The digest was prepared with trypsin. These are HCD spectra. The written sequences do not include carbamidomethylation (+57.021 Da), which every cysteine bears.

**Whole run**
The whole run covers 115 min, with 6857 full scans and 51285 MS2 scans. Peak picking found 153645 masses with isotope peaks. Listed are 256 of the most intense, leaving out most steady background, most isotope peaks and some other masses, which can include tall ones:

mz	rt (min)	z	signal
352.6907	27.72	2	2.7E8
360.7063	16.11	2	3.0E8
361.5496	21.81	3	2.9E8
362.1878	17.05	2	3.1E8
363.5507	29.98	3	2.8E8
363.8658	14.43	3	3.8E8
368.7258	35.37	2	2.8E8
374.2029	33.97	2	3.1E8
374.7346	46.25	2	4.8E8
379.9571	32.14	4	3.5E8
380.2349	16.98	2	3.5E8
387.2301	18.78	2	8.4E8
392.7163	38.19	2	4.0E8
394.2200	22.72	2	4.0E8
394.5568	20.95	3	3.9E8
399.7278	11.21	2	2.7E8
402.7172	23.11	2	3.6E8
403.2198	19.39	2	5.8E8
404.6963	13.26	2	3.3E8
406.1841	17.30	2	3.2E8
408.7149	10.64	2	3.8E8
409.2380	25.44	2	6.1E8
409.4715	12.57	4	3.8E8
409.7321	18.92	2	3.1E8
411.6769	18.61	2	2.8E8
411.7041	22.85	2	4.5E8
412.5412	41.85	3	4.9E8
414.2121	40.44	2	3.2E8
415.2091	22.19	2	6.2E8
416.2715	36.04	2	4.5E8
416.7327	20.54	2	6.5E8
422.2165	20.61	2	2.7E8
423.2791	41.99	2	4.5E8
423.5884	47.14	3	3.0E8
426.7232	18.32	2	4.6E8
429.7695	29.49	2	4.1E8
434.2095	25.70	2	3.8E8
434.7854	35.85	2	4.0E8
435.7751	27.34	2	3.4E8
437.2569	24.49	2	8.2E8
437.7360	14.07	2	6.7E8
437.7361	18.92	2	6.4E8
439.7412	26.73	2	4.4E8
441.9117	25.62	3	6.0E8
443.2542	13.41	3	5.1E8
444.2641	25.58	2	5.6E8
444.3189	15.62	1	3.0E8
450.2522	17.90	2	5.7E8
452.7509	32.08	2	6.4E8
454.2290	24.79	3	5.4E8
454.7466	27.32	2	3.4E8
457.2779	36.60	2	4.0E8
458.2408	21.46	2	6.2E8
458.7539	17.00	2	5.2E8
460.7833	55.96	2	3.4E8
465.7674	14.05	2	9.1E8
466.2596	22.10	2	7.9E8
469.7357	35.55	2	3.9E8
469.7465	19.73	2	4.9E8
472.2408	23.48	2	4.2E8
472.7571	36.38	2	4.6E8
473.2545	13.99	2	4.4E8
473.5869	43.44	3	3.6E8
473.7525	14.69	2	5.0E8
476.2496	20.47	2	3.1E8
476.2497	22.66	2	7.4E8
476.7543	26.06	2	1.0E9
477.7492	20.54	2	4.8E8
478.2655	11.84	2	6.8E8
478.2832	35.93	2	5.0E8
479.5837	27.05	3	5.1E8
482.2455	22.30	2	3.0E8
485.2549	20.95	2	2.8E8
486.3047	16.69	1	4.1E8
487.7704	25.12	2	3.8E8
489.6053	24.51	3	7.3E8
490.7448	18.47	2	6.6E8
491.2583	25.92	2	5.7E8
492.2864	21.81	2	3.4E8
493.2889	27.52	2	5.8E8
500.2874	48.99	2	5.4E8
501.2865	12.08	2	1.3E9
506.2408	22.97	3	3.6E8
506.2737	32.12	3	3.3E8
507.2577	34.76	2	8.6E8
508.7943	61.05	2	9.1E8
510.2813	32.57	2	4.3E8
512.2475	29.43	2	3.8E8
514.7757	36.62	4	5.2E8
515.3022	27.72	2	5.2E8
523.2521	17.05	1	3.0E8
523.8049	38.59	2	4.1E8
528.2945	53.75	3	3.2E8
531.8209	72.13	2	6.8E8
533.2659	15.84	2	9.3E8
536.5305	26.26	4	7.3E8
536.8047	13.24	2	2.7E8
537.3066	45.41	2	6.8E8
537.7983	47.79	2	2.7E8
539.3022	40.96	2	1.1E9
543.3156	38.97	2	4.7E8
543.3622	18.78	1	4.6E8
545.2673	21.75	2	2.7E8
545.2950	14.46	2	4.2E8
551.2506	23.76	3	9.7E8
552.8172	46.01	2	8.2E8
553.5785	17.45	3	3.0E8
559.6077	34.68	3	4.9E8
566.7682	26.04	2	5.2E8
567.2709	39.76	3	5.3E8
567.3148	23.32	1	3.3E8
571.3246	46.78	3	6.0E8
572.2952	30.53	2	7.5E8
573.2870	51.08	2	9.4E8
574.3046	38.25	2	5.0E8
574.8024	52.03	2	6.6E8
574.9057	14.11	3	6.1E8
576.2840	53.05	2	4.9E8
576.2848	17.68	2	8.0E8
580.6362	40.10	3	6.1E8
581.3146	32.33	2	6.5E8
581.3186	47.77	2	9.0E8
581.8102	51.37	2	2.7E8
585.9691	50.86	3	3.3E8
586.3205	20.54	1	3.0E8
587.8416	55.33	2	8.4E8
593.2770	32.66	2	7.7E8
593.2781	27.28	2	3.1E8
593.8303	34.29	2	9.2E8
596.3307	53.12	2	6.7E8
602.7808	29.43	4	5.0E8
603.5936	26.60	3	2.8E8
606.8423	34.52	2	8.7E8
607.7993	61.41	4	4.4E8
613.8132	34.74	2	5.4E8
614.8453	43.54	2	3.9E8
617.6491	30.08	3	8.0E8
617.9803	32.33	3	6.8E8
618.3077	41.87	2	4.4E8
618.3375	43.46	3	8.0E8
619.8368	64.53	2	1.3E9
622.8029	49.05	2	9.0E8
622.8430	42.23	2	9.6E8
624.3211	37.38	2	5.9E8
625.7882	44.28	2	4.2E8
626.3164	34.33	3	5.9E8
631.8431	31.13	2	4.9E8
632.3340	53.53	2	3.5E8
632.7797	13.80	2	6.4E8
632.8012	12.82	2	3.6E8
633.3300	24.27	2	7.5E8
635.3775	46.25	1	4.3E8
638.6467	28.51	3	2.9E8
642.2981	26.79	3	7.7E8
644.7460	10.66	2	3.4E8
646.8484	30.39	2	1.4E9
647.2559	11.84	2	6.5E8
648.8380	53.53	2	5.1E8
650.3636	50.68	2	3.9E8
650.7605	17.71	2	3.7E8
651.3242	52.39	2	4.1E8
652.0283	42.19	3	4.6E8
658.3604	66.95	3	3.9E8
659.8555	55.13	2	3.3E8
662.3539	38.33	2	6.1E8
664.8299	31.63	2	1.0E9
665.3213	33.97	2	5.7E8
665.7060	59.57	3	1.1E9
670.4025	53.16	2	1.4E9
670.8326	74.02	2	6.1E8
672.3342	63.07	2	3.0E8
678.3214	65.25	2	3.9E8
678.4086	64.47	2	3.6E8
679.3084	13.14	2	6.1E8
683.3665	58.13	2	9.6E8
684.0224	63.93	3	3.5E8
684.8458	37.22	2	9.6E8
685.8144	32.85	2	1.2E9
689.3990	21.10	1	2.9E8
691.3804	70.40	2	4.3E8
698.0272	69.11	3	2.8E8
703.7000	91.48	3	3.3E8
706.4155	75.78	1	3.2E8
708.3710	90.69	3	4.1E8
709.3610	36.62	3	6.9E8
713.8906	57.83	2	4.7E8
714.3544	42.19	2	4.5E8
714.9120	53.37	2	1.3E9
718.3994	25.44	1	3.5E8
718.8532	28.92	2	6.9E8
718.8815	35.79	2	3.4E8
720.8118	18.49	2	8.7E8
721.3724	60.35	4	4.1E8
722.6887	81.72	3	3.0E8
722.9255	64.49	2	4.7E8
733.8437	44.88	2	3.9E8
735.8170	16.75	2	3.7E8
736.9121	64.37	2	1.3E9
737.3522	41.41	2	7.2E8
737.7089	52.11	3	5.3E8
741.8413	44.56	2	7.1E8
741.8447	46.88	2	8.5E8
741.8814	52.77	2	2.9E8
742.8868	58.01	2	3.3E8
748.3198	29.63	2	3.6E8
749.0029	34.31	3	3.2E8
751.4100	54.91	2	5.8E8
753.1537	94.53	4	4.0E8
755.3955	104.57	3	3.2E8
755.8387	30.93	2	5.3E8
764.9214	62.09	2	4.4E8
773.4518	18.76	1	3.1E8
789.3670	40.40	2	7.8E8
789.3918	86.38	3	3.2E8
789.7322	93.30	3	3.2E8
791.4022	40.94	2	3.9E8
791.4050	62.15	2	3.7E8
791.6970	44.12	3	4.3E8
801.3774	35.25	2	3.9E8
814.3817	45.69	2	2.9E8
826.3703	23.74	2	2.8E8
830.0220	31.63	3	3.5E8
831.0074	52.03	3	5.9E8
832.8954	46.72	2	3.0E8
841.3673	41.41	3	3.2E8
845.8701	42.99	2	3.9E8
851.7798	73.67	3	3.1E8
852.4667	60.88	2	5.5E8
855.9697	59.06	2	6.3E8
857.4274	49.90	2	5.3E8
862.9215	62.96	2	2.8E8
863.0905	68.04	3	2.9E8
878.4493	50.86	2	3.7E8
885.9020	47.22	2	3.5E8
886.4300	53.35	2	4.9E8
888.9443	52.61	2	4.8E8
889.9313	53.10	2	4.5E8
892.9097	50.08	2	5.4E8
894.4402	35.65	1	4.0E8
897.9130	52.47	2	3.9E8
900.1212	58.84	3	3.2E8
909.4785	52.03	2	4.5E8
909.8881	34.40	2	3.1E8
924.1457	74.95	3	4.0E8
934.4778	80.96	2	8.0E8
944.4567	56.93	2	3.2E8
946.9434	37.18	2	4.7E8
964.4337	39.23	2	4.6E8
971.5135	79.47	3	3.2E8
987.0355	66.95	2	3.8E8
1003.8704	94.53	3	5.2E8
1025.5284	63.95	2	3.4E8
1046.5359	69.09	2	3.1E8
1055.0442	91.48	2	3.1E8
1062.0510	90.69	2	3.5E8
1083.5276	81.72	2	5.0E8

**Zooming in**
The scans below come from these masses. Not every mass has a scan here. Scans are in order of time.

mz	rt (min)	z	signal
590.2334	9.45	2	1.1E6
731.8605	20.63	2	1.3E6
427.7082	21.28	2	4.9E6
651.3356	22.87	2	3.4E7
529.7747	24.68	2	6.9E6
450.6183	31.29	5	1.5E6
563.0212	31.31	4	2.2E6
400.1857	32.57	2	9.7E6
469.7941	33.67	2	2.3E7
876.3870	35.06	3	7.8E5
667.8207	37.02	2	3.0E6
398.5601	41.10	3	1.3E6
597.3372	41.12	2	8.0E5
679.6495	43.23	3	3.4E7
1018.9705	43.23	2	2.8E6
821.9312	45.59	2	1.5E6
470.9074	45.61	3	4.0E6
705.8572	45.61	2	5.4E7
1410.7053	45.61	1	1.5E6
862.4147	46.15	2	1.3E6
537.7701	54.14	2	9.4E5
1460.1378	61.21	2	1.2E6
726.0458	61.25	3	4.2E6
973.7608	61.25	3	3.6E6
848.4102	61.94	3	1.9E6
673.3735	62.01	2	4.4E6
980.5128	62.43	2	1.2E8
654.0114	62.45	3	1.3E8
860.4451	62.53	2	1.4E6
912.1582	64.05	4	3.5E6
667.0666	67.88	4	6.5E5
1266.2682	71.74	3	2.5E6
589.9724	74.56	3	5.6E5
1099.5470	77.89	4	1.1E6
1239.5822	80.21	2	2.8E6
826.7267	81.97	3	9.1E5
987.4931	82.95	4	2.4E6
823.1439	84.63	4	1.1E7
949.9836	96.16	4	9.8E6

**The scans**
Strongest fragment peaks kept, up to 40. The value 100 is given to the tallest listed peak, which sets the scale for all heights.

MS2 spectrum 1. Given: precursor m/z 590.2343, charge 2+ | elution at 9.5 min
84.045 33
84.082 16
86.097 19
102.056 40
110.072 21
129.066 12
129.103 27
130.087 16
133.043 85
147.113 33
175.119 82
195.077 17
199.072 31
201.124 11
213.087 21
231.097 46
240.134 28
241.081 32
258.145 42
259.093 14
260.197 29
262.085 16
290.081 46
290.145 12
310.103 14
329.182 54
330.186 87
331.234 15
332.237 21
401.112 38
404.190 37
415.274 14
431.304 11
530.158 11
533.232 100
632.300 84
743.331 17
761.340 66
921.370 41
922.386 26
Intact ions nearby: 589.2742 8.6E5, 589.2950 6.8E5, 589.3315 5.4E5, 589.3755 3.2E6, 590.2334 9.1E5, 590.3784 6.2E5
Proposed sequence: EECEVENDR
P(correct): 0.99
Could also be: n/a
Interpreted peaks: 84.05 [Imm-E-H2O] | 102.06 [a(1)] | 133.04 [Imm-C(cam)] | 175.12 [y(1)] | 231.10 [a(2)] | 241.08 [b(2)-H2O] | 259.09 [b(2)] | 262.09 [EC-CO internal] | 290.08 [EC internal] | 290.15 [y(2)] | 401.11 [b(3)-H2O] | 404.19 [y(3)] | 530.16 [b(4)-H2O] | 533.23 [y(4)] | 632.30 [y(5)] | 743.33 [y(6)-H2O] | 761.34 [y(6)] | 921.37 [y(7)]

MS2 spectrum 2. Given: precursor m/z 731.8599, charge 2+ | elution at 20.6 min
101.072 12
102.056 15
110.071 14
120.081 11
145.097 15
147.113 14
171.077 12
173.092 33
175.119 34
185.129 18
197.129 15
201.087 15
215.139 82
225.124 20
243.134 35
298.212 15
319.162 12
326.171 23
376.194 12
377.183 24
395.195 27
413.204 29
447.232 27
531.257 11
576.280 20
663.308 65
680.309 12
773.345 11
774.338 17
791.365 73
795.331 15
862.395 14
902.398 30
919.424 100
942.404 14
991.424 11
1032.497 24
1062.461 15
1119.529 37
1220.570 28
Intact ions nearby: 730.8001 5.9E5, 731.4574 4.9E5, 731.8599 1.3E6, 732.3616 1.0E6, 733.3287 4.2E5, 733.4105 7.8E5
Proposed sequence: ELTSLQQSEASNR
P(correct): 0.99
Could also be: n/a
Interpreted peaks: 101.07 [Imm-Q] | 102.06 [a(1)] | 173.09 [EA-CO internal] | 175.12 [y(1)] | 201.09 [EA internal] | 215.14 [a(2)] | 225.12 [b(2)-H2O] | 243.13 [b(2)] | 326.17 [b(3)-H2O] | 376.19 [y(3)] | 413.20 [b(4)-H2O] | 447.23 [y(4)] | 576.28 [y(5)] | 663.31 [y(6)] | 774.34 [y(7)-NH3] | 791.37 [y(7)] | 902.40 [y(8)-NH3] | 919.42 [y(8)]

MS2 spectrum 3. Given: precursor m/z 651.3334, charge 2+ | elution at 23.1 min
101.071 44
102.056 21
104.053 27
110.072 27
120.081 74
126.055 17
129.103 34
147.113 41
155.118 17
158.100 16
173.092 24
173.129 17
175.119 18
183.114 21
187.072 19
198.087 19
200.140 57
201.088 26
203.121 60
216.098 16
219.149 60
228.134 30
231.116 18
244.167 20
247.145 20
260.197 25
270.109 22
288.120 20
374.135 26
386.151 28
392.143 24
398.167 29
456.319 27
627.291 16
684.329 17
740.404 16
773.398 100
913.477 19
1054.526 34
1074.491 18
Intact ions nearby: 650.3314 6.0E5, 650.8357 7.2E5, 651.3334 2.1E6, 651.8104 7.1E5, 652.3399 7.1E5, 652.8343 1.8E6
Proposed sequence: AEQSIPCQLQK
P(correct): 0.85
Could also be: n/a
Interpreted peaks: 101.07 [Imm-Q] | 102.06 [Imm-E] | 129.10 [y(1)-H2O] | 147.11 [y(1)] | 173.09 [a(2)] | 201.09 [b(2)] | 398.17 [b(4)-H2O] | 773.40 [y(6)]

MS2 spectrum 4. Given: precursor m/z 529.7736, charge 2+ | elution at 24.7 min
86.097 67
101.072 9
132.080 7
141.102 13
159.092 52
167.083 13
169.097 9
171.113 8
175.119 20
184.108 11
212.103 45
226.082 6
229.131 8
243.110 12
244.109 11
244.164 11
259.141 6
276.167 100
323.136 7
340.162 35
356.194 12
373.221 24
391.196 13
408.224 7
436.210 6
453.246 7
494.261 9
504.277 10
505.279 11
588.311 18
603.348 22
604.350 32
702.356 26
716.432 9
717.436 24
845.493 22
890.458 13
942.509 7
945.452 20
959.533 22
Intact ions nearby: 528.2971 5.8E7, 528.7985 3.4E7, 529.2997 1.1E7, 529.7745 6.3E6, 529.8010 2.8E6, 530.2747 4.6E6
Proposed sequence: LGWNSQPTR
P(correct): 0.99
Could also be: n/a
Interpreted peaks: 86.10 [Imm-L/I] | 101.07 [Imm-Q] | 159.09 [Imm-W] | 171.11 [b(2)] | 175.12 [y(1)] | 244.11 [GW internal] | 259.14 [y(2)-NH3] | 276.17 [y(2)] | 356.19 [y(3)-NH3] | 373.22 [y(3)] | 436.21 [y(7)-NH3 2+] | 588.31 [y(5)] | 702.36 [y(6)] | 945.45 [y(8)]

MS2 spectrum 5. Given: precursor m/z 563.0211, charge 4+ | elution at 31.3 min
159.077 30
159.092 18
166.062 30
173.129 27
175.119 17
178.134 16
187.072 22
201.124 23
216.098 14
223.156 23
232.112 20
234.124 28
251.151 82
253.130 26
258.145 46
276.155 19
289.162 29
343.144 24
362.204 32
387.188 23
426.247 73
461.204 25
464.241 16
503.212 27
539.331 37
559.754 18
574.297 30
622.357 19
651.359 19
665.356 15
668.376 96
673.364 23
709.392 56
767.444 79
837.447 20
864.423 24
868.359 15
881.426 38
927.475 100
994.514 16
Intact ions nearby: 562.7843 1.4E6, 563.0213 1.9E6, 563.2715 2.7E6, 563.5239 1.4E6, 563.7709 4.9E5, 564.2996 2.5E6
Proposed sequence: LHSTAGNHNDAHLTDFIEEK
P(correct): 0.90
Could also be: n/a
Interpreted peaks: 223.16 [a(2)] | 251.15 [b(2)] | 258.15 [y(2)-H2O] | 276.16 [y(2)] | 387.19 [y(3)-H2O] | 559.75 [b(11) 2+] | 665.36 [y(5)] | 881.43 [y(7)] | 994.51 [y(8)]

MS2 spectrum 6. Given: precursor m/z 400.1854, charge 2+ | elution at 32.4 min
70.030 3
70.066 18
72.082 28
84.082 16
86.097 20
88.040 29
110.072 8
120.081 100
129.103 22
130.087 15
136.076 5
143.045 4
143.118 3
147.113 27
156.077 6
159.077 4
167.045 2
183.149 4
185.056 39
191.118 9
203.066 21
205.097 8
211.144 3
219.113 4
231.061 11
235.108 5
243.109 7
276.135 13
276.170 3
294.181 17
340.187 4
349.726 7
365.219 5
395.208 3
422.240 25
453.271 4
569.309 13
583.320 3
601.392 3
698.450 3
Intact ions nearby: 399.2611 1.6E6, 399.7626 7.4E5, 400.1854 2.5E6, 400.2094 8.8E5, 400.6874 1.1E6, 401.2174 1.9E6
Proposed sequence: DDFGAFK
P(correct): 0.99
Could also be: n/a
Interpreted peaks: 84.08 [Imm-K-NH3] | 88.04 [a(1)] | 120.08 [Imm-F] | 129.10 [y(1)-H2O] | 130.09 [y(1)-NH3] | 147.11 [y(1)] | 191.12 [AF-CO internal] | 203.07 [a(2)] | 205.10 [FG internal] | 219.11 [AF internal] | 231.06 [b(2)] | 276.14 [FGA internal] | 276.17 [y(2)-H2O] | 294.18 [y(2)] | 365.22 [y(3)] | 422.24 [y(4)] | 569.31 [y(5)]

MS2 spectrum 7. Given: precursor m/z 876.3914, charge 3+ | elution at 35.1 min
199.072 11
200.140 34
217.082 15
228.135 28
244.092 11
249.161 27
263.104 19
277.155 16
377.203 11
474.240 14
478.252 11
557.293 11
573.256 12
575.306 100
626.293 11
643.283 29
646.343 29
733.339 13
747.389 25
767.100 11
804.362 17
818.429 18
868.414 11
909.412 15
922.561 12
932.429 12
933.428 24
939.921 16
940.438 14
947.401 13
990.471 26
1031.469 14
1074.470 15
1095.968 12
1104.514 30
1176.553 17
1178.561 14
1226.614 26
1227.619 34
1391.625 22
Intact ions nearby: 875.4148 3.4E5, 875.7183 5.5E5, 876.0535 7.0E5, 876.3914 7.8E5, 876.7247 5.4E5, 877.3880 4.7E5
Proposed sequence: NLDETMNESTVSEANGDATAPTTEK as its M+2 isotope
P(correct): 0.90
Could also be: n/a
Interpreted peaks: 199.07 [ES-H2O internal] | 200.14 [a(2)] | 217.08 [ES internal] | 228.14 [b(2)] | 244.09 [NE internal] | 377.20 [y(3)] | 478.25 [y(4)] | 557.29 [y(5)-H2O] | 573.26 [b(5)] | 575.31 [y(5)] | 646.34 [y(6)] | 747.39 [y(7)] | 818.43 [y(8)] | 990.47 [y(10)] | 1104.51 [y(11)] | 1391.63 [y(14)]

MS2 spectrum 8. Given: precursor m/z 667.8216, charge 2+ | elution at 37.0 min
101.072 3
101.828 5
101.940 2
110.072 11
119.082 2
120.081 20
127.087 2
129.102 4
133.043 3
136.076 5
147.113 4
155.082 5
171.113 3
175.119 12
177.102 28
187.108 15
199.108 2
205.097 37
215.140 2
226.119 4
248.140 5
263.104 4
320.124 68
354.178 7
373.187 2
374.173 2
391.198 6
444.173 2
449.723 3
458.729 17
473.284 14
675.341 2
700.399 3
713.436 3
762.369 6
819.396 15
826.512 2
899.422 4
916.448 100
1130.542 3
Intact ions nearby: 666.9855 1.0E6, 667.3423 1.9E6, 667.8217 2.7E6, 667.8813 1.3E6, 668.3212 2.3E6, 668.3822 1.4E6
Proposed sequence: GFDVPGSSDNLAR
P(correct): 0.99
Could also be: n/a
Interpreted peaks: 120.08 [Imm-F] | 127.09 [PG-CO internal] | 155.08 [PG internal] | 175.12 [y(1)] | 177.10 [a(2)] | 205.10 [b(2)] | 263.10 [FD internal] | 320.12 [b(3)] | 444.17 [PGSSD internal] | 449.72 [y(9)-H2O 2+] | 458.73 [y(9) 2+] | 473.28 [y(4)] | 675.34 [y(6)] | 762.37 [y(7)] | 819.40 [y(8)] | 899.42 [y(9)-NH3] | 916.45 [y(9)] | 1130.54 [y(11)]

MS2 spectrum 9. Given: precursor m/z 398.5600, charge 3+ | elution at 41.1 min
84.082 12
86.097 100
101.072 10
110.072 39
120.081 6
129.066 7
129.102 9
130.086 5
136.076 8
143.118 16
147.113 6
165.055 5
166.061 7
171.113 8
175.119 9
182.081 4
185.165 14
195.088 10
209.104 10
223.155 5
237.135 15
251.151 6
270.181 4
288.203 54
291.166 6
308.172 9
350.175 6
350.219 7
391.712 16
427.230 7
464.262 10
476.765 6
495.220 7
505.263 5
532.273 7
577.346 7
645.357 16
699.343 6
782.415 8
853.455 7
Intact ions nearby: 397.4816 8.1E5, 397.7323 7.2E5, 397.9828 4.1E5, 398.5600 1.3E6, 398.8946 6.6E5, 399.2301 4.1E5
Proposed sequence: AGIVAHLEDLR
P(correct): 0.90
Could also be: AGVLAHLEDIR 0.05
More than one peptide fits the precursor and some of the fragments.
Interpreted peaks (best match): 86.10 [Imm-L/I] | 101.07 [a(2)] | 110.07 [Imm-H] | 129.07 [b(2)] | 143.12 [GI-CO internal] | 171.11 [GI internal] | 175.12 [y(1)] | 209.10 [AH internal] | 223.16 [HL-CO internal] | 251.15 [HL internal] | 270.18 [GIV internal] | 288.20 [y(2)] | 308.17 [VAH internal] | 391.71 [y(6) 2+] | 427.23 [y(7) 2+] | 476.77 [y(8) 2+] | 495.22 [HLED internal] | 532.27 [y(4)] | 645.36 [y(5)] | 782.42 [y(6)] | 853.46 [y(7)]

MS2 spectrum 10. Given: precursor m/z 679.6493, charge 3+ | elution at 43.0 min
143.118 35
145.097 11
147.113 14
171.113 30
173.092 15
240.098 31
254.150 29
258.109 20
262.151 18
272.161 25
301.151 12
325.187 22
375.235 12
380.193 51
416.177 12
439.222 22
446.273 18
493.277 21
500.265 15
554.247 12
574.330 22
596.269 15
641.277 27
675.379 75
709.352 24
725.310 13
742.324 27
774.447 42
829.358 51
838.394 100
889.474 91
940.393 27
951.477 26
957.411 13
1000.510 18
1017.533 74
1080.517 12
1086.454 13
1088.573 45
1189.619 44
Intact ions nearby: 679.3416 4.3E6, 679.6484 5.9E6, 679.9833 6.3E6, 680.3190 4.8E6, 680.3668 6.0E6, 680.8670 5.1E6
Proposed sequence: IEHITDEIEQSTSDYEK
P(correct): 0.99
Could also be: n/a
Interpreted peaks: 147.11 [y(1)] | 380.19 [b(3)] | 439.22 [y(3)] | 493.28 [b(4)] | 554.25 [y(4)] | 641.28 [y(5)] | 709.35 [b(6)] | 742.32 [y(6)] | 829.36 [y(7)] | 838.39 [b(7)] | 940.39 [y(8)-NH3] | 951.48 [b(8)] | 957.41 [y(8)] | 1080.52 [b(9)] | 1086.45 [y(9)]

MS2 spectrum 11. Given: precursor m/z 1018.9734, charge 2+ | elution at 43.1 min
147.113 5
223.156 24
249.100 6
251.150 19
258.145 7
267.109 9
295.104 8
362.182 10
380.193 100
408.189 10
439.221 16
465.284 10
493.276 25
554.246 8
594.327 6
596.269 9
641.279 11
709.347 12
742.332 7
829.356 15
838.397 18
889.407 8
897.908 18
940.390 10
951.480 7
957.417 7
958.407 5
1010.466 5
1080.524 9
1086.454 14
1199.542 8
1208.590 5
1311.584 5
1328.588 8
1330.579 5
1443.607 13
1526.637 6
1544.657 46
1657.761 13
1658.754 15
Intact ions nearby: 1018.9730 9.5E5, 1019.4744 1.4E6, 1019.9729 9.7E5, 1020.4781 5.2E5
The same neutral mass as scan 10, in a different charge state and at about the same time. Recurring here: scan 10's y(1), y(3), y(4), y(5), y(6), y(7), y(8) and y(9).
Proposed sequence: IEHITDEIEQSTSDYEK
P(correct): 0.99
Could also be: n/a
Interpreted peaks: 147.11 [y(1)] | 223.16 [HI-CO internal] | 249.10 [EH-H2O internal] | 251.15 [HI internal] | 258.15 [y(2)-H2O] | 267.11 [EH internal] | 362.18 [b(3)-H2O] | 380.19 [b(3)] | 439.22 [y(3)] | 465.28 [a(4)] | 493.28 [b(4)] | 554.25 [y(4)] | 594.33 [b(5)] | 641.28 [y(5)] | 709.35 [b(6)] | 742.33 [y(6)] | 829.36 [y(7)] | 838.40 [b(7)] | 889.41 [y(15)-NH3 2+] | 897.91 [y(15) 2+] | 940.39 [y(8)-NH3] | 951.48 [b(8)] | 957.42 [y(8)] | 1010.47 [p-NH3 2+] | 1080.52 [b(9)] | 1086.45 [y(9)] | 1199.54 [y(10)] | 1208.59 [b(10)] | 1328.59 [y(11)] | 1443.61 [y(12)] | 1526.64 [y(13)-H2O] | 1544.66 [y(13)] | 1657.76 [y(14)] | 1658.75 [y(14) iso1]

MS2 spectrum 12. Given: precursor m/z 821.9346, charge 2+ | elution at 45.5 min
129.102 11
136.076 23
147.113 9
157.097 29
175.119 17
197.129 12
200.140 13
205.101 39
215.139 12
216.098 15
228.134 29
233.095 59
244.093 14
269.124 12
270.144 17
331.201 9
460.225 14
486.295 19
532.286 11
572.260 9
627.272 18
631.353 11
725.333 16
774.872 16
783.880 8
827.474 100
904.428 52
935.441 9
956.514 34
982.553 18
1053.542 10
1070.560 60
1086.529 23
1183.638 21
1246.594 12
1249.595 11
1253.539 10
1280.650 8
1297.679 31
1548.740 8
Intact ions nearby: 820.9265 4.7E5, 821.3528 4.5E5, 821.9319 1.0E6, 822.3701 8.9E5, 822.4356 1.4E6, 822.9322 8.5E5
Proposed sequence: TMINLNEPVVNSGVR
P(correct): 0.99
Could also be: n/a
Interpreted peaks: 129.10 [GV-CO internal] | 157.10 [GV internal] | 175.12 [y(1)] | 197.13 [PV internal] | 200.14 [IN-CO internal] | 205.10 [a(2)] | 216.10 [NE-CO internal] | 228.13 [IN internal] | 233.10 [b(2)] | 244.09 [NE internal] | 460.23 [b(4)] | 532.29 [y(5)] | 631.35 [y(6)] | 827.47 [y(8)] | 956.51 [y(9)] | 1053.54 [y(10)-NH3] | 1070.56 [y(10)] | 1183.64 [y(11)] | 1280.65 [y(12)-NH3] | 1297.68 [y(12)]

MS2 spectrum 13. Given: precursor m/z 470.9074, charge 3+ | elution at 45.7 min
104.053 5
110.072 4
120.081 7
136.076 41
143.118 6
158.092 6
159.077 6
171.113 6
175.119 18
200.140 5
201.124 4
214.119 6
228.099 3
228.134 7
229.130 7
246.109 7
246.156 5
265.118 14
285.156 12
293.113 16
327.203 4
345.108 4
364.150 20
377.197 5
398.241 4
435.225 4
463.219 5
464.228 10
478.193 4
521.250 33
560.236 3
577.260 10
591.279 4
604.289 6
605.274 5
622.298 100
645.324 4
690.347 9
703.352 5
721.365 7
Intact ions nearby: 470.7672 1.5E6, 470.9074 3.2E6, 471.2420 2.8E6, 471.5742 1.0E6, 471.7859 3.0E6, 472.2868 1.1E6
Proposed sequence: YEAVNLVTGSMAR
P(correct): 0.99
Could also be: n/a
Interpreted peaks: 104.05 [Imm-M] | 136.08 [Imm-Y] | 143.12 [AV-CO internal] | 158.09 [y(1)-NH3] | 159.08 [TG internal] | 171.11 [AV internal] | 175.12 [y(1)] | 200.14 [NL-CO internal] | 201.12 [VT internal] | 214.12 [VN internal] | 228.10 [TGS-H2O internal] | 228.13 [NL internal] | 229.13 [y(2)-NH3] | 246.11 [TGS internal] | 246.16 [y(2)] | 265.12 [a(2)] | 285.16 [AVN internal] | 293.11 [b(2)] | 327.20 [VNL internal] | 364.15 [b(3)] | 377.20 [y(3)] | 398.24 [AVNL internal] | 435.23 [a(4)] | 463.22 [b(4)] | 464.23 [y(4)] | 521.25 [y(5)] | 560.24 [b(5)-NH3] | 577.26 [b(5)] | 604.29 [y(6)-H2O] | 605.27 [y(6)-NH3] | 622.30 [y(6)] | 690.35 [b(6)] | 703.35 [y(7)-H2O] | 721.37 [y(7)]

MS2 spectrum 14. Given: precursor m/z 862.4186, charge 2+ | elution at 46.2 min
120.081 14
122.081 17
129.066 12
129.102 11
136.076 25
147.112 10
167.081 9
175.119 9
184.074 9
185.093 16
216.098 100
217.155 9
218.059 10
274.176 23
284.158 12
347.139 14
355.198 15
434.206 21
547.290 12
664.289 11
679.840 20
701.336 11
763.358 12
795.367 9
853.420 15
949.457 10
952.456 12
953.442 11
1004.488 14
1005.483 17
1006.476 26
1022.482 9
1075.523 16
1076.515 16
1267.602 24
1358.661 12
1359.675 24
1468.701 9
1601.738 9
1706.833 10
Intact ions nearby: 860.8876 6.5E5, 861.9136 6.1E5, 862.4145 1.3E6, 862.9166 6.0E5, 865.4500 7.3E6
Proposed sequence: QQSINFGSVVTDSEGR
P(correct): 0.90
Could also be: n/a
Interpreted peaks: 120.08 [Imm-F] | 175.12 [y(1)] | 664.29 [y(6)] | 763.36 [y(7)] | 853.42 [p-H2O 2+] | 949.46 [y(9)] | 1006.48 [y(10)] | 1267.60 [y(12)]

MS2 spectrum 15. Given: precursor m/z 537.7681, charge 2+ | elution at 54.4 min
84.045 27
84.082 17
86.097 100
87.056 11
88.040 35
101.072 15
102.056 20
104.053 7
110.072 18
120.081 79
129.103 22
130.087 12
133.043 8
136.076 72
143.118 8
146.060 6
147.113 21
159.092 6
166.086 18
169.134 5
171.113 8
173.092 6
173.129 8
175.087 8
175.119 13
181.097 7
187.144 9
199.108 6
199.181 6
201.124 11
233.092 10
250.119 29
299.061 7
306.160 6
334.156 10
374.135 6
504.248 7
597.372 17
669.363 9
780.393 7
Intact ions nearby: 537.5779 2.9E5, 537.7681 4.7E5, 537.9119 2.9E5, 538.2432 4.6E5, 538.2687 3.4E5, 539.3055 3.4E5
Proposed sequence: NYQFDFLK
P(correct): 0.45
Could also be: n/a
Interpreted peaks: 84.05 [Imm-Q-NH3] | 84.08 [Imm-K-NH3] | 86.10 [Imm-L/I] | 87.06 [a(1)] | 88.04 [Imm-D] | 101.07 [Imm-Q] | 120.08 [Imm-F] | 129.10 [y(1)-H2O] | 130.09 [y(1)-NH3] | 136.08 [Imm-Y] | 147.11 [y(1)] | 250.12 [a(2)] | 669.36 [y(5)] | 780.39 [y(6)-NH3]

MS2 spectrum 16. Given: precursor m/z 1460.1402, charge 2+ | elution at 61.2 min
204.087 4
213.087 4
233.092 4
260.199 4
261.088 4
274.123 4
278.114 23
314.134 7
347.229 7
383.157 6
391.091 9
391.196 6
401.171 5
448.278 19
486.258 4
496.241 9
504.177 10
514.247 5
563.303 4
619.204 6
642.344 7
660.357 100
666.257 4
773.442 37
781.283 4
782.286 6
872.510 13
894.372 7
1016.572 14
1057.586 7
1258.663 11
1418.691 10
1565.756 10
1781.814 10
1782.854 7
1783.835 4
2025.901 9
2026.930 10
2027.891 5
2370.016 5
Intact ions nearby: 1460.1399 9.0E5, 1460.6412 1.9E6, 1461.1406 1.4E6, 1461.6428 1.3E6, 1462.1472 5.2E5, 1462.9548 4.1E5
Proposed sequence: YNICDDIDESEFCSNGQVLPDTSIK
P(correct): 0.99
Could also be: n/a
Interpreted peaks: 213.09 [PD internal] | 260.20 [y(2)] | 261.09 [b(2)-NH3] | 274.12 [IC internal] | 278.11 [b(2)] | 314.13 [PDT internal] | 347.23 [y(3)] | 391.09 [CDD internal] | 391.20 [b(3)] | 448.28 [y(4)] | 504.18 [ICDD internal] | 514.25 [PDTSI internal] | 563.30 [y(5)] | 642.34 [y(6)-H2O] | 660.36 [y(6)] | 666.26 [b(5)] | 773.44 [y(7)] | 781.28 [b(6)] | 872.51 [y(8)] | 894.37 [b(7)] | 1057.59 [y(10)] | 1258.66 [y(12)] | 1418.69 [y(13)] | 1565.76 [y(14)] | 2025.90 [y(18)]

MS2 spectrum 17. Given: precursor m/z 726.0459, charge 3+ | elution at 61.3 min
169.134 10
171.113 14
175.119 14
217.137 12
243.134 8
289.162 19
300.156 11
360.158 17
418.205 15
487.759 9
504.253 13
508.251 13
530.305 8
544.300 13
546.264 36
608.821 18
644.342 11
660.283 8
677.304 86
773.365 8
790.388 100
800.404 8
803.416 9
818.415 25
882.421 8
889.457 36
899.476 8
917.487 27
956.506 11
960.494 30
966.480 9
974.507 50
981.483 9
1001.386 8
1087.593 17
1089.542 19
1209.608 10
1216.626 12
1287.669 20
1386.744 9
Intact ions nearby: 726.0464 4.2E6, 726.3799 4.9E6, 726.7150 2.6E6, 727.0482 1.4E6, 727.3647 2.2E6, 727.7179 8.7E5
Proposed sequence: ELQHPNVVGLEAVIMQENR
P(correct): 0.99
Could also be: n/a
Interpreted peaks: 171.11 [GL internal] | 175.12 [y(1)] | 243.13 [b(2)] | 289.16 [y(2)] | 300.16 [GLE internal] | 418.21 [y(3)] | 487.76 [b(9) 2+] | 508.25 [b(4)] | 544.30 [b(10) 2+] | 546.26 [y(4)] | 608.82 [b(11) 2+] | 644.34 [b(12) 2+] | 660.28 [y(5)-NH3] | 677.30 [y(5)] | 773.37 [y(6)-NH3] | 790.39 [y(6)] | 800.40 [b(7)-H2O] | 818.42 [b(7)] | 889.46 [y(7)] | 899.48 [b(8)-H2O] | 917.49 [b(8)] | 956.51 [b(9)-H2O] | 960.49 [y(8)] | 974.51 [b(9)] | 1087.59 [b(10)] | 1089.54 [y(9)] | 1216.63 [b(11)] | 1287.67 [b(12)] | 1386.74 [b(13)]

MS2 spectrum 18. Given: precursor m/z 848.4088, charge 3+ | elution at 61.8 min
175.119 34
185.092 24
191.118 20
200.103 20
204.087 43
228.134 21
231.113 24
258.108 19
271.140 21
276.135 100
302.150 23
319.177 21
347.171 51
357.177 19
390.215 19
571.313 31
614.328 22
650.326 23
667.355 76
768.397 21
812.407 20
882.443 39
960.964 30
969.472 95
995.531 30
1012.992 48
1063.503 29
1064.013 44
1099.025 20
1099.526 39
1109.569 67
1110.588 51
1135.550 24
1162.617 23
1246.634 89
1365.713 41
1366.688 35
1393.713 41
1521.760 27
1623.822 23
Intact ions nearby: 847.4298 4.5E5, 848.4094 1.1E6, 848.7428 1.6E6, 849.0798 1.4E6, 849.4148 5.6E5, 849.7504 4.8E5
Proposed sequence: GAFAATSPSMTQFHNLNTPFFTR
P(correct): 0.99
Could also be: n/a
Interpreted peaks: 175.12 [y(1)] | 185.09 [SP internal] | 228.13 [NL internal] | 276.14 [b(3)] | 319.18 [a(4)] | 347.17 [b(4)] | 357.18 [ATSP internal] | 650.33 [y(5)-NH3] | 667.36 [y(5)] | 768.40 [y(6)] | 882.44 [y(7)] | 960.96 [y(16)-NH3 2+] | 969.47 [y(16) 2+] | 995.53 [y(8)] | 1012.99 [y(17) 2+] | 1063.50 [y(18) 2+] | 1064.01 [y(18) 2+ iso1] | 1099.03 [y(19) 2+] | 1099.53 [y(19) 2+ iso1] | 1109.57 [y(9)] | 1246.63 [y(10)] | 1393.71 [y(11)] | 1521.76 [y(12)]

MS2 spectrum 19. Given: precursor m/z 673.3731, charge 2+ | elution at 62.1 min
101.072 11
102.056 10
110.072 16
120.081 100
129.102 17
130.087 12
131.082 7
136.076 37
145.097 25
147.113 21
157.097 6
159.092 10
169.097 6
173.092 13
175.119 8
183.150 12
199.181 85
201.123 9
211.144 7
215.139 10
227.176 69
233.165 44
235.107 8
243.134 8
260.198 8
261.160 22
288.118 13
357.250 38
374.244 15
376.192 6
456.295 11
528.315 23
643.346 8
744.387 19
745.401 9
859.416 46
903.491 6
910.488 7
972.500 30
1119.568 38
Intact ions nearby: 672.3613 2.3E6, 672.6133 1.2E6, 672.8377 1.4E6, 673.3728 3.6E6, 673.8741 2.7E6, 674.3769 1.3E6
Proposed sequence: ILFLDTDGNPLK
P(correct): 0.99
Could also be: n/a
Interpreted peaks: 120.08 [Imm-F] | 129.10 [y(1)-H2O] | 130.09 [y(1)-NH3] | 147.11 [y(1)] | 183.15 [PL-CO internal] | 199.18 [a(2)] | 211.14 [PL internal] | 227.18 [b(2)] | 233.17 [LF-CO internal] | 260.20 [y(2)] | 261.16 [LF internal] | 357.25 [y(3)] | 374.24 [b(3)] | 528.32 [y(5)] | 643.35 [y(6)] | 744.39 [y(7)] | 859.42 [y(8)] | 972.50 [y(9)] | 1119.57 [y(10)]

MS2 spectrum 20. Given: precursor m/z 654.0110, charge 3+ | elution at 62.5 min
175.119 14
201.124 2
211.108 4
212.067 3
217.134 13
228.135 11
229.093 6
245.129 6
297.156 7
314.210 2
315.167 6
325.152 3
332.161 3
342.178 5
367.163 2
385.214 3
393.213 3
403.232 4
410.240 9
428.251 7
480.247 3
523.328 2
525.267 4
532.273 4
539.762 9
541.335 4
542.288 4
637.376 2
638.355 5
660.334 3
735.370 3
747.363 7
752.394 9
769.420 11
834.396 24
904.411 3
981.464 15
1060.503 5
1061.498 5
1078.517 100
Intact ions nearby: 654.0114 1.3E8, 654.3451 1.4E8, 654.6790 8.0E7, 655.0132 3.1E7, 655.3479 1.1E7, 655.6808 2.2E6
Proposed sequence: VQSLLNNIPFSSQEIDR
P(correct): 0.99
Could also be: n/a
Interpreted peaks: 175.12 [y(1)] | 201.12 [SL internal] | 211.11 [b(2)-NH3] | 217.13 [PF-CO internal] | 228.14 [b(2)] | 229.09 [NN internal] | 245.13 [PF internal] | 297.16 [b(3)-H2O] | 314.21 [SLL internal] | 315.17 [b(3)] | 332.16 [PFS internal] | 342.18 [LNN internal] | 403.23 [y(3)] | 410.24 [b(4)-H2O] | 428.25 [b(4)] | 523.33 [b(5)-H2O] | 532.27 [y(4)] | 539.76 [y(9) 2+] | 541.34 [b(5)] | 638.36 [b(6)-NH3] | 660.33 [y(5)] | 747.36 [y(6)] | 752.39 [b(7)-NH3] | 769.42 [b(7)] | 834.40 [y(7)] | 981.46 [y(8)] | 1060.50 [y(9)-H2O] | 1061.50 [y(9)-NH3] | 1078.52 [y(9)]

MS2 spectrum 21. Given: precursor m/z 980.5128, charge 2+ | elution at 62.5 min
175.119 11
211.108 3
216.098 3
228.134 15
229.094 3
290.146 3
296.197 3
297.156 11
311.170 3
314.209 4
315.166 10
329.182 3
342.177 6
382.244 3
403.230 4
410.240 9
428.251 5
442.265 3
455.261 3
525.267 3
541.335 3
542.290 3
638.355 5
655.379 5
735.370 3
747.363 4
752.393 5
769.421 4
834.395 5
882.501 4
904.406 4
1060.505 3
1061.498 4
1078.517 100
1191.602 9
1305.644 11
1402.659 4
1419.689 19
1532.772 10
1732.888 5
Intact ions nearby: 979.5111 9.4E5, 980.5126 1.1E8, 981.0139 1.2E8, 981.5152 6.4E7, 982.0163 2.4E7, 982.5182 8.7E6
Same neutral mass as scan 20, at another charge and at about the same time. The peaks in common include scan 20's b(4), b(5), b(7), y(1), y(3), y(6), y(7) and y(9).
Proposed sequence: VQSLLNNIPFSSQEIDR
P(correct): 0.99
Could also be: n/a
Interpreted peaks: 175.12 [y(1)] | 211.11 [b(2)-NH3] | 216.10 [QS internal] | 228.13 [b(2)] | 229.09 [NN internal] | 290.15 [y(2)] | 296.20 [SLL-H2O internal] | 297.16 [b(3)-H2O] | 311.17 [QSL-H2O internal] | 314.21 [SLL internal] | 315.17 [b(3)] | 329.18 [QSL internal] | 342.18 [LNN internal] | 403.23 [y(3)] | 410.24 [b(4)-H2O] | 428.25 [b(4)] | 442.27 [QSLL internal] | 455.26 [LLNN internal] | 541.34 [b(5)] | 638.36 [b(6)-NH3] | 655.38 [b(6)] | 747.36 [y(6)] | 752.39 [b(7)-NH3] | 769.42 [b(7)] | 834.40 [y(7)] | 882.50 [b(8)] | 1060.51 [y(9)-H2O] | 1061.50 [y(9)-NH3] | 1078.52 [y(9)] | 1191.60 [y(10)] | 1305.64 [y(11)] | 1402.66 [y(12)-NH3] | 1419.69 [y(12)] | 1532.77 [y(13)] | 1732.89 [y(15)]

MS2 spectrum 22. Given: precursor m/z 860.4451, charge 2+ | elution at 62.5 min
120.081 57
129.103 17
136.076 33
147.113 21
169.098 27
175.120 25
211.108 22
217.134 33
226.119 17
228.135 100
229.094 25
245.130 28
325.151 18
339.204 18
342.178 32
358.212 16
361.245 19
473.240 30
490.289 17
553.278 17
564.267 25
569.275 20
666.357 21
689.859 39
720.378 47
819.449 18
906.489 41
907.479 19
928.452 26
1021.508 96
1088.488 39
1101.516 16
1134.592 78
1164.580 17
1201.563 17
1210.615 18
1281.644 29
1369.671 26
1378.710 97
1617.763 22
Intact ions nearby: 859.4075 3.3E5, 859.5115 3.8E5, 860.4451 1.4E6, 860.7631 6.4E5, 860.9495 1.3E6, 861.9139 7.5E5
Proposed sequence: INNPFLDSVTEETIK
P(correct): 0.99
Could also be: n/a
Interpreted peaks: 120.08 [Imm-F] | 129.10 [y(1)-H2O] | 147.11 [y(1)] | 211.11 [b(2)-NH3] | 217.13 [PF-CO internal] | 228.14 [b(2)] | 229.09 [NN internal] | 245.13 [PF internal] | 325.15 [b(3)-NH3] | 342.18 [b(3)] | 358.21 [PFL internal] | 361.25 [y(3)] | 473.24 [PFLD internal] | 490.29 [y(4)] | 569.28 [b(5)-NH3] | 689.86 [y(12) 2+] | 720.38 [y(6)] | 819.45 [y(7)] | 1021.51 [y(9)] | 1134.59 [y(10)] | 1378.71 [y(12)]

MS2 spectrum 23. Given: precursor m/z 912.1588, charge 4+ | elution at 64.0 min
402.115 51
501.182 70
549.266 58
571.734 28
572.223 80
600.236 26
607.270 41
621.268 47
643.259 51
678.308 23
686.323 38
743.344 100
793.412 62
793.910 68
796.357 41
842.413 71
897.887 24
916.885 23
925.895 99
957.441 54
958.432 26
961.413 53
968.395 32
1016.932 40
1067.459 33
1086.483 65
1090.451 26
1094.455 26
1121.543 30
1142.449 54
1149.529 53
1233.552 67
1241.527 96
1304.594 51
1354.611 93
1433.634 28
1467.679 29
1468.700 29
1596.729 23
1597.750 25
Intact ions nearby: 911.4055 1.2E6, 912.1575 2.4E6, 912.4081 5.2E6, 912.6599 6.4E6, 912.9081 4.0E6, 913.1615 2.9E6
Proposed sequence: FLDEHPGGCEVLLEQAGSDGTEAFEDVGHSTDAR
P(correct): 0.99
Could also be: n/a
Interpreted peaks: 549.27 [y(5)] | 571.73 [b(10) 2+] | 621.27 [b(11) 2+] | 686.32 [y(6)] | 743.34 [y(7)] | 796.36 [b(7)] | 842.41 [y(8)] | 916.89 [y(18)-H2O 2+] | 925.90 [y(18) 2+] | 957.44 [y(9)] | 961.41 [y(19) 2+] | 1016.93 [y(20)-NH3 2+] | 1086.48 [y(10)] | 1142.45 [b(10)] | 1233.55 [y(11)] | 1241.53 [b(11)] | 1304.59 [y(12)] | 1354.61 [b(12)] | 1433.63 [y(13)] | 1596.73 [b(14)]

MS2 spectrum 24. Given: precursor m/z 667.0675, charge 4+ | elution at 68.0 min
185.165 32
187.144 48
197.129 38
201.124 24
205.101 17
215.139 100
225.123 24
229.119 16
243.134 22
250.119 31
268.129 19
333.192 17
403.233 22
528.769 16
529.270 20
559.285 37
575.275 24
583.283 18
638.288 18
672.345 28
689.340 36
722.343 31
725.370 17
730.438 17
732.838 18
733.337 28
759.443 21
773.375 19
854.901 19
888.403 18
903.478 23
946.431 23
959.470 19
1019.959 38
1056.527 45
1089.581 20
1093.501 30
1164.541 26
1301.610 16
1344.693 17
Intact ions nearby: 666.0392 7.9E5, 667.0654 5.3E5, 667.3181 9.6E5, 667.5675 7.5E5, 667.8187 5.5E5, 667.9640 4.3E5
Proposed sequence: ELSPTVSNEMLYHAFSHFGDVER
P(correct): 0.99
Could also be: n/a
Interpreted peaks: 215.14 [a(2)] | 225.12 [b(2)-H2O] | 243.13 [b(2)] | 403.23 [y(3)] | 575.28 [y(5)] | 722.34 [y(6)] | 732.84 [y(12) 2+] | 733.34 [y(12) 2+ iso1] | 854.90 [y(14) 2+] | 946.43 [y(8)] | 1019.96 [y(17) 2+] | 1093.50 [y(9)] | 1164.54 [y(10)] | 1301.61 [y(11)]

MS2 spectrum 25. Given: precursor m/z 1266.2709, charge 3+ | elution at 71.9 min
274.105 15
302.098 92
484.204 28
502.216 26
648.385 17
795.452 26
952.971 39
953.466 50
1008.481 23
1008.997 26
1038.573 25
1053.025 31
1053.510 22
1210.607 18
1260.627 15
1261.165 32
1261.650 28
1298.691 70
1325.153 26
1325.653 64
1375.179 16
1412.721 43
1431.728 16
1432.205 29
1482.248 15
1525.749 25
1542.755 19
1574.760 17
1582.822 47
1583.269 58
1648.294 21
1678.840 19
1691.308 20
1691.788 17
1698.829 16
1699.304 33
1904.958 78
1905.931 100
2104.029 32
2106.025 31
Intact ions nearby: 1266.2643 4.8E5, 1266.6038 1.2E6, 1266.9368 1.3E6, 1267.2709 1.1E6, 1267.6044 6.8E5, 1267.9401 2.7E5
Proposed sequence: DGEVTMNSTNVETTTIAQPEHENPYGSVFGGFLVR
P(correct): 0.90
Could also be: n/a
Interpreted peaks: 274.11 [a(3)] | 302.10 [b(3)] | 484.20 [b(5)-H2O] | 502.22 [b(5)] | 648.39 [y(6)] | 795.45 [y(7)] | 952.97 [y(17) 2+] | 953.47 [y(17) 2+ iso1] | 1008.48 [y(18)-NH3 2+] | 1038.57 [y(10)] | 1260.63 [y(23) 2+] | 1298.69 [y(12)] | 1325.15 [y(24) 2+] | 1325.65 [y(24) 2+ iso1] | 1412.72 [y(13)] | 1482.25 [y(27) 2+] | 1525.75 [y(28) 2+] | 1648.29 [y(30) 2+] | 1678.84 [y(15)] | 1698.83 [y(31) 2+] | 2104.03 [y(19)]

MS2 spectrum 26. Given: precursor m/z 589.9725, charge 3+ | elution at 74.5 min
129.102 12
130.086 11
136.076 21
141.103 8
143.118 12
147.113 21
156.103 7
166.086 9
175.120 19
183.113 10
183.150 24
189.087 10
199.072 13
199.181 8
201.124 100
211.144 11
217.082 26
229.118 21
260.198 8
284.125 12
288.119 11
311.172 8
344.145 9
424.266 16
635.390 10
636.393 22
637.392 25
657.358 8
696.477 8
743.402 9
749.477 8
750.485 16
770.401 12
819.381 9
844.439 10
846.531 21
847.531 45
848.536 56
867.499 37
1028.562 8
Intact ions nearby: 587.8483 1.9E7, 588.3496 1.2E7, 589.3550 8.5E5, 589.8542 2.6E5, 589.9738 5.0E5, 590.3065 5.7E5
Proposed sequence: DLSEAFTHPIYSFLK
P(correct): 0.90
Could also be: n/a
Interpreted peaks: 129.10 [y(1)-H2O] | 130.09 [y(1)-NH3] | 136.08 [Imm-Y] | 147.11 [y(1)] | 201.12 [a(2)] | 229.12 [b(2)] | 260.20 [y(2)] | 288.12 [SEA internal] | 657.36 [y(5)] | 770.40 [y(13) 2+] | 867.50 [y(7)]

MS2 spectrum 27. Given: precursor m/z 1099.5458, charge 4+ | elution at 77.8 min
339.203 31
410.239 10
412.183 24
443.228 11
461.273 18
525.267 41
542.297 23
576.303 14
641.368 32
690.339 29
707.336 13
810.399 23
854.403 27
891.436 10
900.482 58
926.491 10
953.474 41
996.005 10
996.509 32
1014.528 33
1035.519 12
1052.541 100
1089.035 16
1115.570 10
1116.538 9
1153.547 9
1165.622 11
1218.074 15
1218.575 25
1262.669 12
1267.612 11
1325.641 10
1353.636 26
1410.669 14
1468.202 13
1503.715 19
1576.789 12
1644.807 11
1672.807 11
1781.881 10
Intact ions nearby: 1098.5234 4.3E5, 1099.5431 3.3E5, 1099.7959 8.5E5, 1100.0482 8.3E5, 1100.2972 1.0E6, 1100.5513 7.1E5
Proposed sequence: GPQEPPTFVVPLQADLGDVEEGEPIHLECQVNPINDNSLK
P(correct): 0.90
Could also be: n/a
Interpreted peaks: 339.20 [PLQ internal] | 410.24 [PLQA internal] | 412.18 [b(4)] | 443.23 [PPTF internal] | 461.27 [y(4)] | 525.27 [PLQAD internal] | 542.30 [PPTFV internal] | 576.30 [y(5)] | 641.37 [PPTFVV internal] | 690.34 [y(6)] | 707.34 [b(7)] | 854.40 [b(8)] | 900.48 [y(8)] | 953.47 [b(9)] | 996.01 [y(17) 2+] | 996.51 [y(9)-H2O] | 1014.53 [y(9)] | 1035.52 [b(10)-NH3] | 1052.54 [b(10)] | 1089.04 [y(19) 2+] | 1153.55 [y(20) 2+] | 1218.07 [y(21) 2+] | 1218.58 [y(21) 2+ iso1] | 1262.67 [b(12)] | 1267.61 [y(22) 2+] | 1353.64 [y(24) 2+] | 1576.79 [b(15)]

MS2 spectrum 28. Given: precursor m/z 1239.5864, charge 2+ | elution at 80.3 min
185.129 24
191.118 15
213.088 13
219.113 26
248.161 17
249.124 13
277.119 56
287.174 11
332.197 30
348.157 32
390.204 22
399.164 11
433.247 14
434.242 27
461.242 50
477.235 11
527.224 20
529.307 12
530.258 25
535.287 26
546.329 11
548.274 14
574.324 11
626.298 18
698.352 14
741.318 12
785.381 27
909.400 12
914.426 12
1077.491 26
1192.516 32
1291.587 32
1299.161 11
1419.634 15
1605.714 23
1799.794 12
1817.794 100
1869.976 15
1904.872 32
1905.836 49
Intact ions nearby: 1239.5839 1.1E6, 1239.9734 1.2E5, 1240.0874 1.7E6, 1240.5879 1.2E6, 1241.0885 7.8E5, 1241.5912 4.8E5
Proposed sequence: LAFELSPDWQVDYESYTWTK
P(correct): 0.99
Could also be: n/a
Interpreted peaks: 185.13 [b(2)] | 191.12 [AF-CO internal] | 213.09 [PD internal] | 219.11 [AF internal] | 248.16 [y(2)] | 249.12 [FE-CO internal] | 277.12 [FE internal] | 332.20 [b(3)] | 348.16 [AFE internal] | 390.20 [FEL internal] | 399.16 [PDW internal] | 433.25 [a(4)] | 434.24 [y(3)] | 461.24 [b(4)] | 477.24 [FELS internal] | 527.22 [PDWQ internal] | 535.29 [y(4)] | 546.33 [a(5)] | 574.32 [b(5)] | 626.30 [PDWQV internal] | 698.35 [y(5)] | 741.32 [PDWQVD internal] | 785.38 [y(6)] | 909.40 [y(14) 2+] | 914.43 [y(7)] | 1077.49 [y(8)] | 1192.52 [y(9)] | 1291.59 [y(10)] | 1419.63 [y(11)] | 1605.71 [y(12)] | 1799.79 [y(14)-H2O] | 1817.79 [y(14)]

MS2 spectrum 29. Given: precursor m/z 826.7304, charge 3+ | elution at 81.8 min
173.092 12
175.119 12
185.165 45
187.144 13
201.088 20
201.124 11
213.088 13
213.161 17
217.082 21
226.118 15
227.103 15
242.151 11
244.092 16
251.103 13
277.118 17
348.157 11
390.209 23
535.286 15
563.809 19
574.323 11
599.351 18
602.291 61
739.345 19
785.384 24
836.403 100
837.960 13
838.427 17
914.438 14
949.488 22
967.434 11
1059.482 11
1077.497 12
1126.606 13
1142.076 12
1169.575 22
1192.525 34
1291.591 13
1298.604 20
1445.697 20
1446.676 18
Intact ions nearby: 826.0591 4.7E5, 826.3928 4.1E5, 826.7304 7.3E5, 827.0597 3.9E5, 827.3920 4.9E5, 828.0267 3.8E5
The same neutral mass as scan 28, at another charge. The peaks in common include scan 28's b(5), y(4), y(6), y(7), y(8), y(9) and y(10).
Proposed sequence: LAFELSPDWQVDYESYTWTK
P(correct): 0.90
Could also be: n/a
Interpreted peaks: 535.29 [y(4)] | 574.32 [b(5)] | 785.38 [y(6)] | 914.44 [y(7)] | 1059.48 [y(8)-H2O] | 1077.50 [y(8)] | 1169.58 [b(10)-H2O] | 1192.53 [y(9)] | 1291.59 [y(10)]

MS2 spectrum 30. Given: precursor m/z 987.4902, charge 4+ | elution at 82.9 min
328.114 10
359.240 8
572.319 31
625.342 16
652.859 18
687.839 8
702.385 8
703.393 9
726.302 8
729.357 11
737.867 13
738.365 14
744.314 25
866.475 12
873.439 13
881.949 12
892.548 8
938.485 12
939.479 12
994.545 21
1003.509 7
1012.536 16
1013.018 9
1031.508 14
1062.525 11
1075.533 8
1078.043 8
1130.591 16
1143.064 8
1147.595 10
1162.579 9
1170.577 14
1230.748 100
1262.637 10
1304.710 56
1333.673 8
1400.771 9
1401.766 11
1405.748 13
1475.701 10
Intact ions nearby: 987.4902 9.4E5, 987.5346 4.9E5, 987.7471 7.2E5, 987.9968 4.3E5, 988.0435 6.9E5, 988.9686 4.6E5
Proposed sequence: QELIEHIANVDETLGEMFLNDQTPNVQQIHEAIR as its M+2 isotope
P(correct): 0.65
Could also be: Q[Deamidated]ELIEHIANVDETLGEMFLNDQTPNVQQIHEAIR as its M+1 isotope 0.10; QELIEHIAN[Deamidated]VDETLGEMFLNDQTPNVQQIHEAIR as its M+1 isotope 0.10
A deamidated peptide is hard to tell from a heavier isotope of the unmodified one.
Interpreted peaks (best match): 359.24 [y(3)] | 625.34 [y(5)] | 652.86 [y(11) 2+] | 687.84 [b(12)-NH3 2+] | 703.39 [y(12) 2+] | 737.87 [b(13)-H2O 2+] | 738.37 [b(13)-NH3 2+] | 866.48 [y(7)] | 873.44 [y(15)-NH3 2+] | 881.95 [y(15) 2+] | 938.49 [y(16) 2+] | 994.55 [y(8)] | 1003.51 [y(17)-NH3 2+] | 1031.51 [b(9)-NH3] | 1130.59 [b(10)-NH3] | 1147.60 [b(10)] | 1170.58 [y(20) 2+] | 1262.64 [b(11)] | 1304.71 [y(11)] | 1405.75 [y(12)] | 1475.70 [b(13)-NH3]

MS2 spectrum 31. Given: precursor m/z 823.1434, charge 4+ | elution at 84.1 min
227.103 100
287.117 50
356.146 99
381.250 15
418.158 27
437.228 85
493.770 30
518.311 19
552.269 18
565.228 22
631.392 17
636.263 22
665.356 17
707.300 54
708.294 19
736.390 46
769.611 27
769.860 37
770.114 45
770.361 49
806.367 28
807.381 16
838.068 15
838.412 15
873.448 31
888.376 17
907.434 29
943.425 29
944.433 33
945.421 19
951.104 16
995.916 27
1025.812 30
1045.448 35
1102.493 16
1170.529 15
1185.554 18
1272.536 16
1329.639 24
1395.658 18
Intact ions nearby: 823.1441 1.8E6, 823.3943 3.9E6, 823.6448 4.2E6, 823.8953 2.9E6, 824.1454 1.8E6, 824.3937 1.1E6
Proposed sequence: unidentified

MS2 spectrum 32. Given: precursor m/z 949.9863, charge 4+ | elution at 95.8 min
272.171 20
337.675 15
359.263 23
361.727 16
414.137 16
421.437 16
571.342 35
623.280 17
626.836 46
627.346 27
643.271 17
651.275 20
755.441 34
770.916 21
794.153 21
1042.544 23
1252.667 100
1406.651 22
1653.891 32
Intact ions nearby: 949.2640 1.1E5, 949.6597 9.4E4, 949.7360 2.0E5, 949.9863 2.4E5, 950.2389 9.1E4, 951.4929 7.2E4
Proposed sequence: not identified

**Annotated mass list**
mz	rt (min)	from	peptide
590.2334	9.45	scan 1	EECEVENDR
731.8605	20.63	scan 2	ELTSLQQSEASNR
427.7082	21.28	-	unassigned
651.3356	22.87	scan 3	AEQSIPCQLQK
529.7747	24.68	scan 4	LGWNSQPTR
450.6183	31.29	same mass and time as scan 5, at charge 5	LHSTAGNHNDAHLTDFIEEK
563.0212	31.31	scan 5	LHSTAGNHNDAHLTDFIEEK
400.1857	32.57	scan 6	DDFGAFK
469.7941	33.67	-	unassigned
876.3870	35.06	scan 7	NLDETMNESTVSEANGDATAPTTEK as its M+2 isotope
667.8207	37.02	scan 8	GFDVPGSSDNLAR
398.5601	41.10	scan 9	AGIVAHLEDLR
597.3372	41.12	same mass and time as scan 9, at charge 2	AGIVAHLEDLR
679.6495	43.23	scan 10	IEHITDEIEQSTSDYEK
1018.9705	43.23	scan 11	IEHITDEIEQSTSDYEK
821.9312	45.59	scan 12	TMINLNEPVVNSGVR
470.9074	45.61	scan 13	YEAVNLVTGSMAR
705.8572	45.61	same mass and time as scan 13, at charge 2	YEAVNLVTGSMAR
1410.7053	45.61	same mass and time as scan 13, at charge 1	YEAVNLVTGSMAR
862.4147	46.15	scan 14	QQSINFGSVVTDSEGR
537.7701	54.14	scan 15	NYQFDFLK (only a guess)
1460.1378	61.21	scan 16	YNICDDIDESEFCSNGQVLPDTSIK
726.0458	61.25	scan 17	ELQHPNVVGLEAVIMQENR
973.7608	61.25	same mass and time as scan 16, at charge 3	YNICDDIDESEFCSNGQVLPDTSIK
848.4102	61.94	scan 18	GAFAATSPSMTQFHNLNTPFFTR
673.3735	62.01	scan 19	ILFLDTDGNPLK
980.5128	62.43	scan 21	VQSLLNNIPFSSQEIDR
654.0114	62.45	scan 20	VQSLLNNIPFSSQEIDR
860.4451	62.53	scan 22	INNPFLDSVTEETIK
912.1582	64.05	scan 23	FLDEHPGGCEVLLEQAGSDGTEAFEDVGHSTDAR
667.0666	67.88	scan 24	ELSPTVSNEMLYHAFSHFGDVER
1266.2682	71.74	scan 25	DGEVTMNSTNVETTTIAQPEHENPYGSVFGGFLVR
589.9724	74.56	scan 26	DLSEAFTHPIYSFLK
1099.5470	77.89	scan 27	GPQEPPTFVVPLQADLGDVEEGEPIHLECQVNPINDNSLK
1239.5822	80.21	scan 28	LAFELSPDWQVDYESYTWTK
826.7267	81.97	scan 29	LAFELSPDWQVDYESYTWTK
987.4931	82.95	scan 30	QELIEHIANVDETLGEMFLNDQTPNVQQIHEAIR as its M+2 isotope (uncertain)
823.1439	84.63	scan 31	unassigned
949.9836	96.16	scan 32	unassigned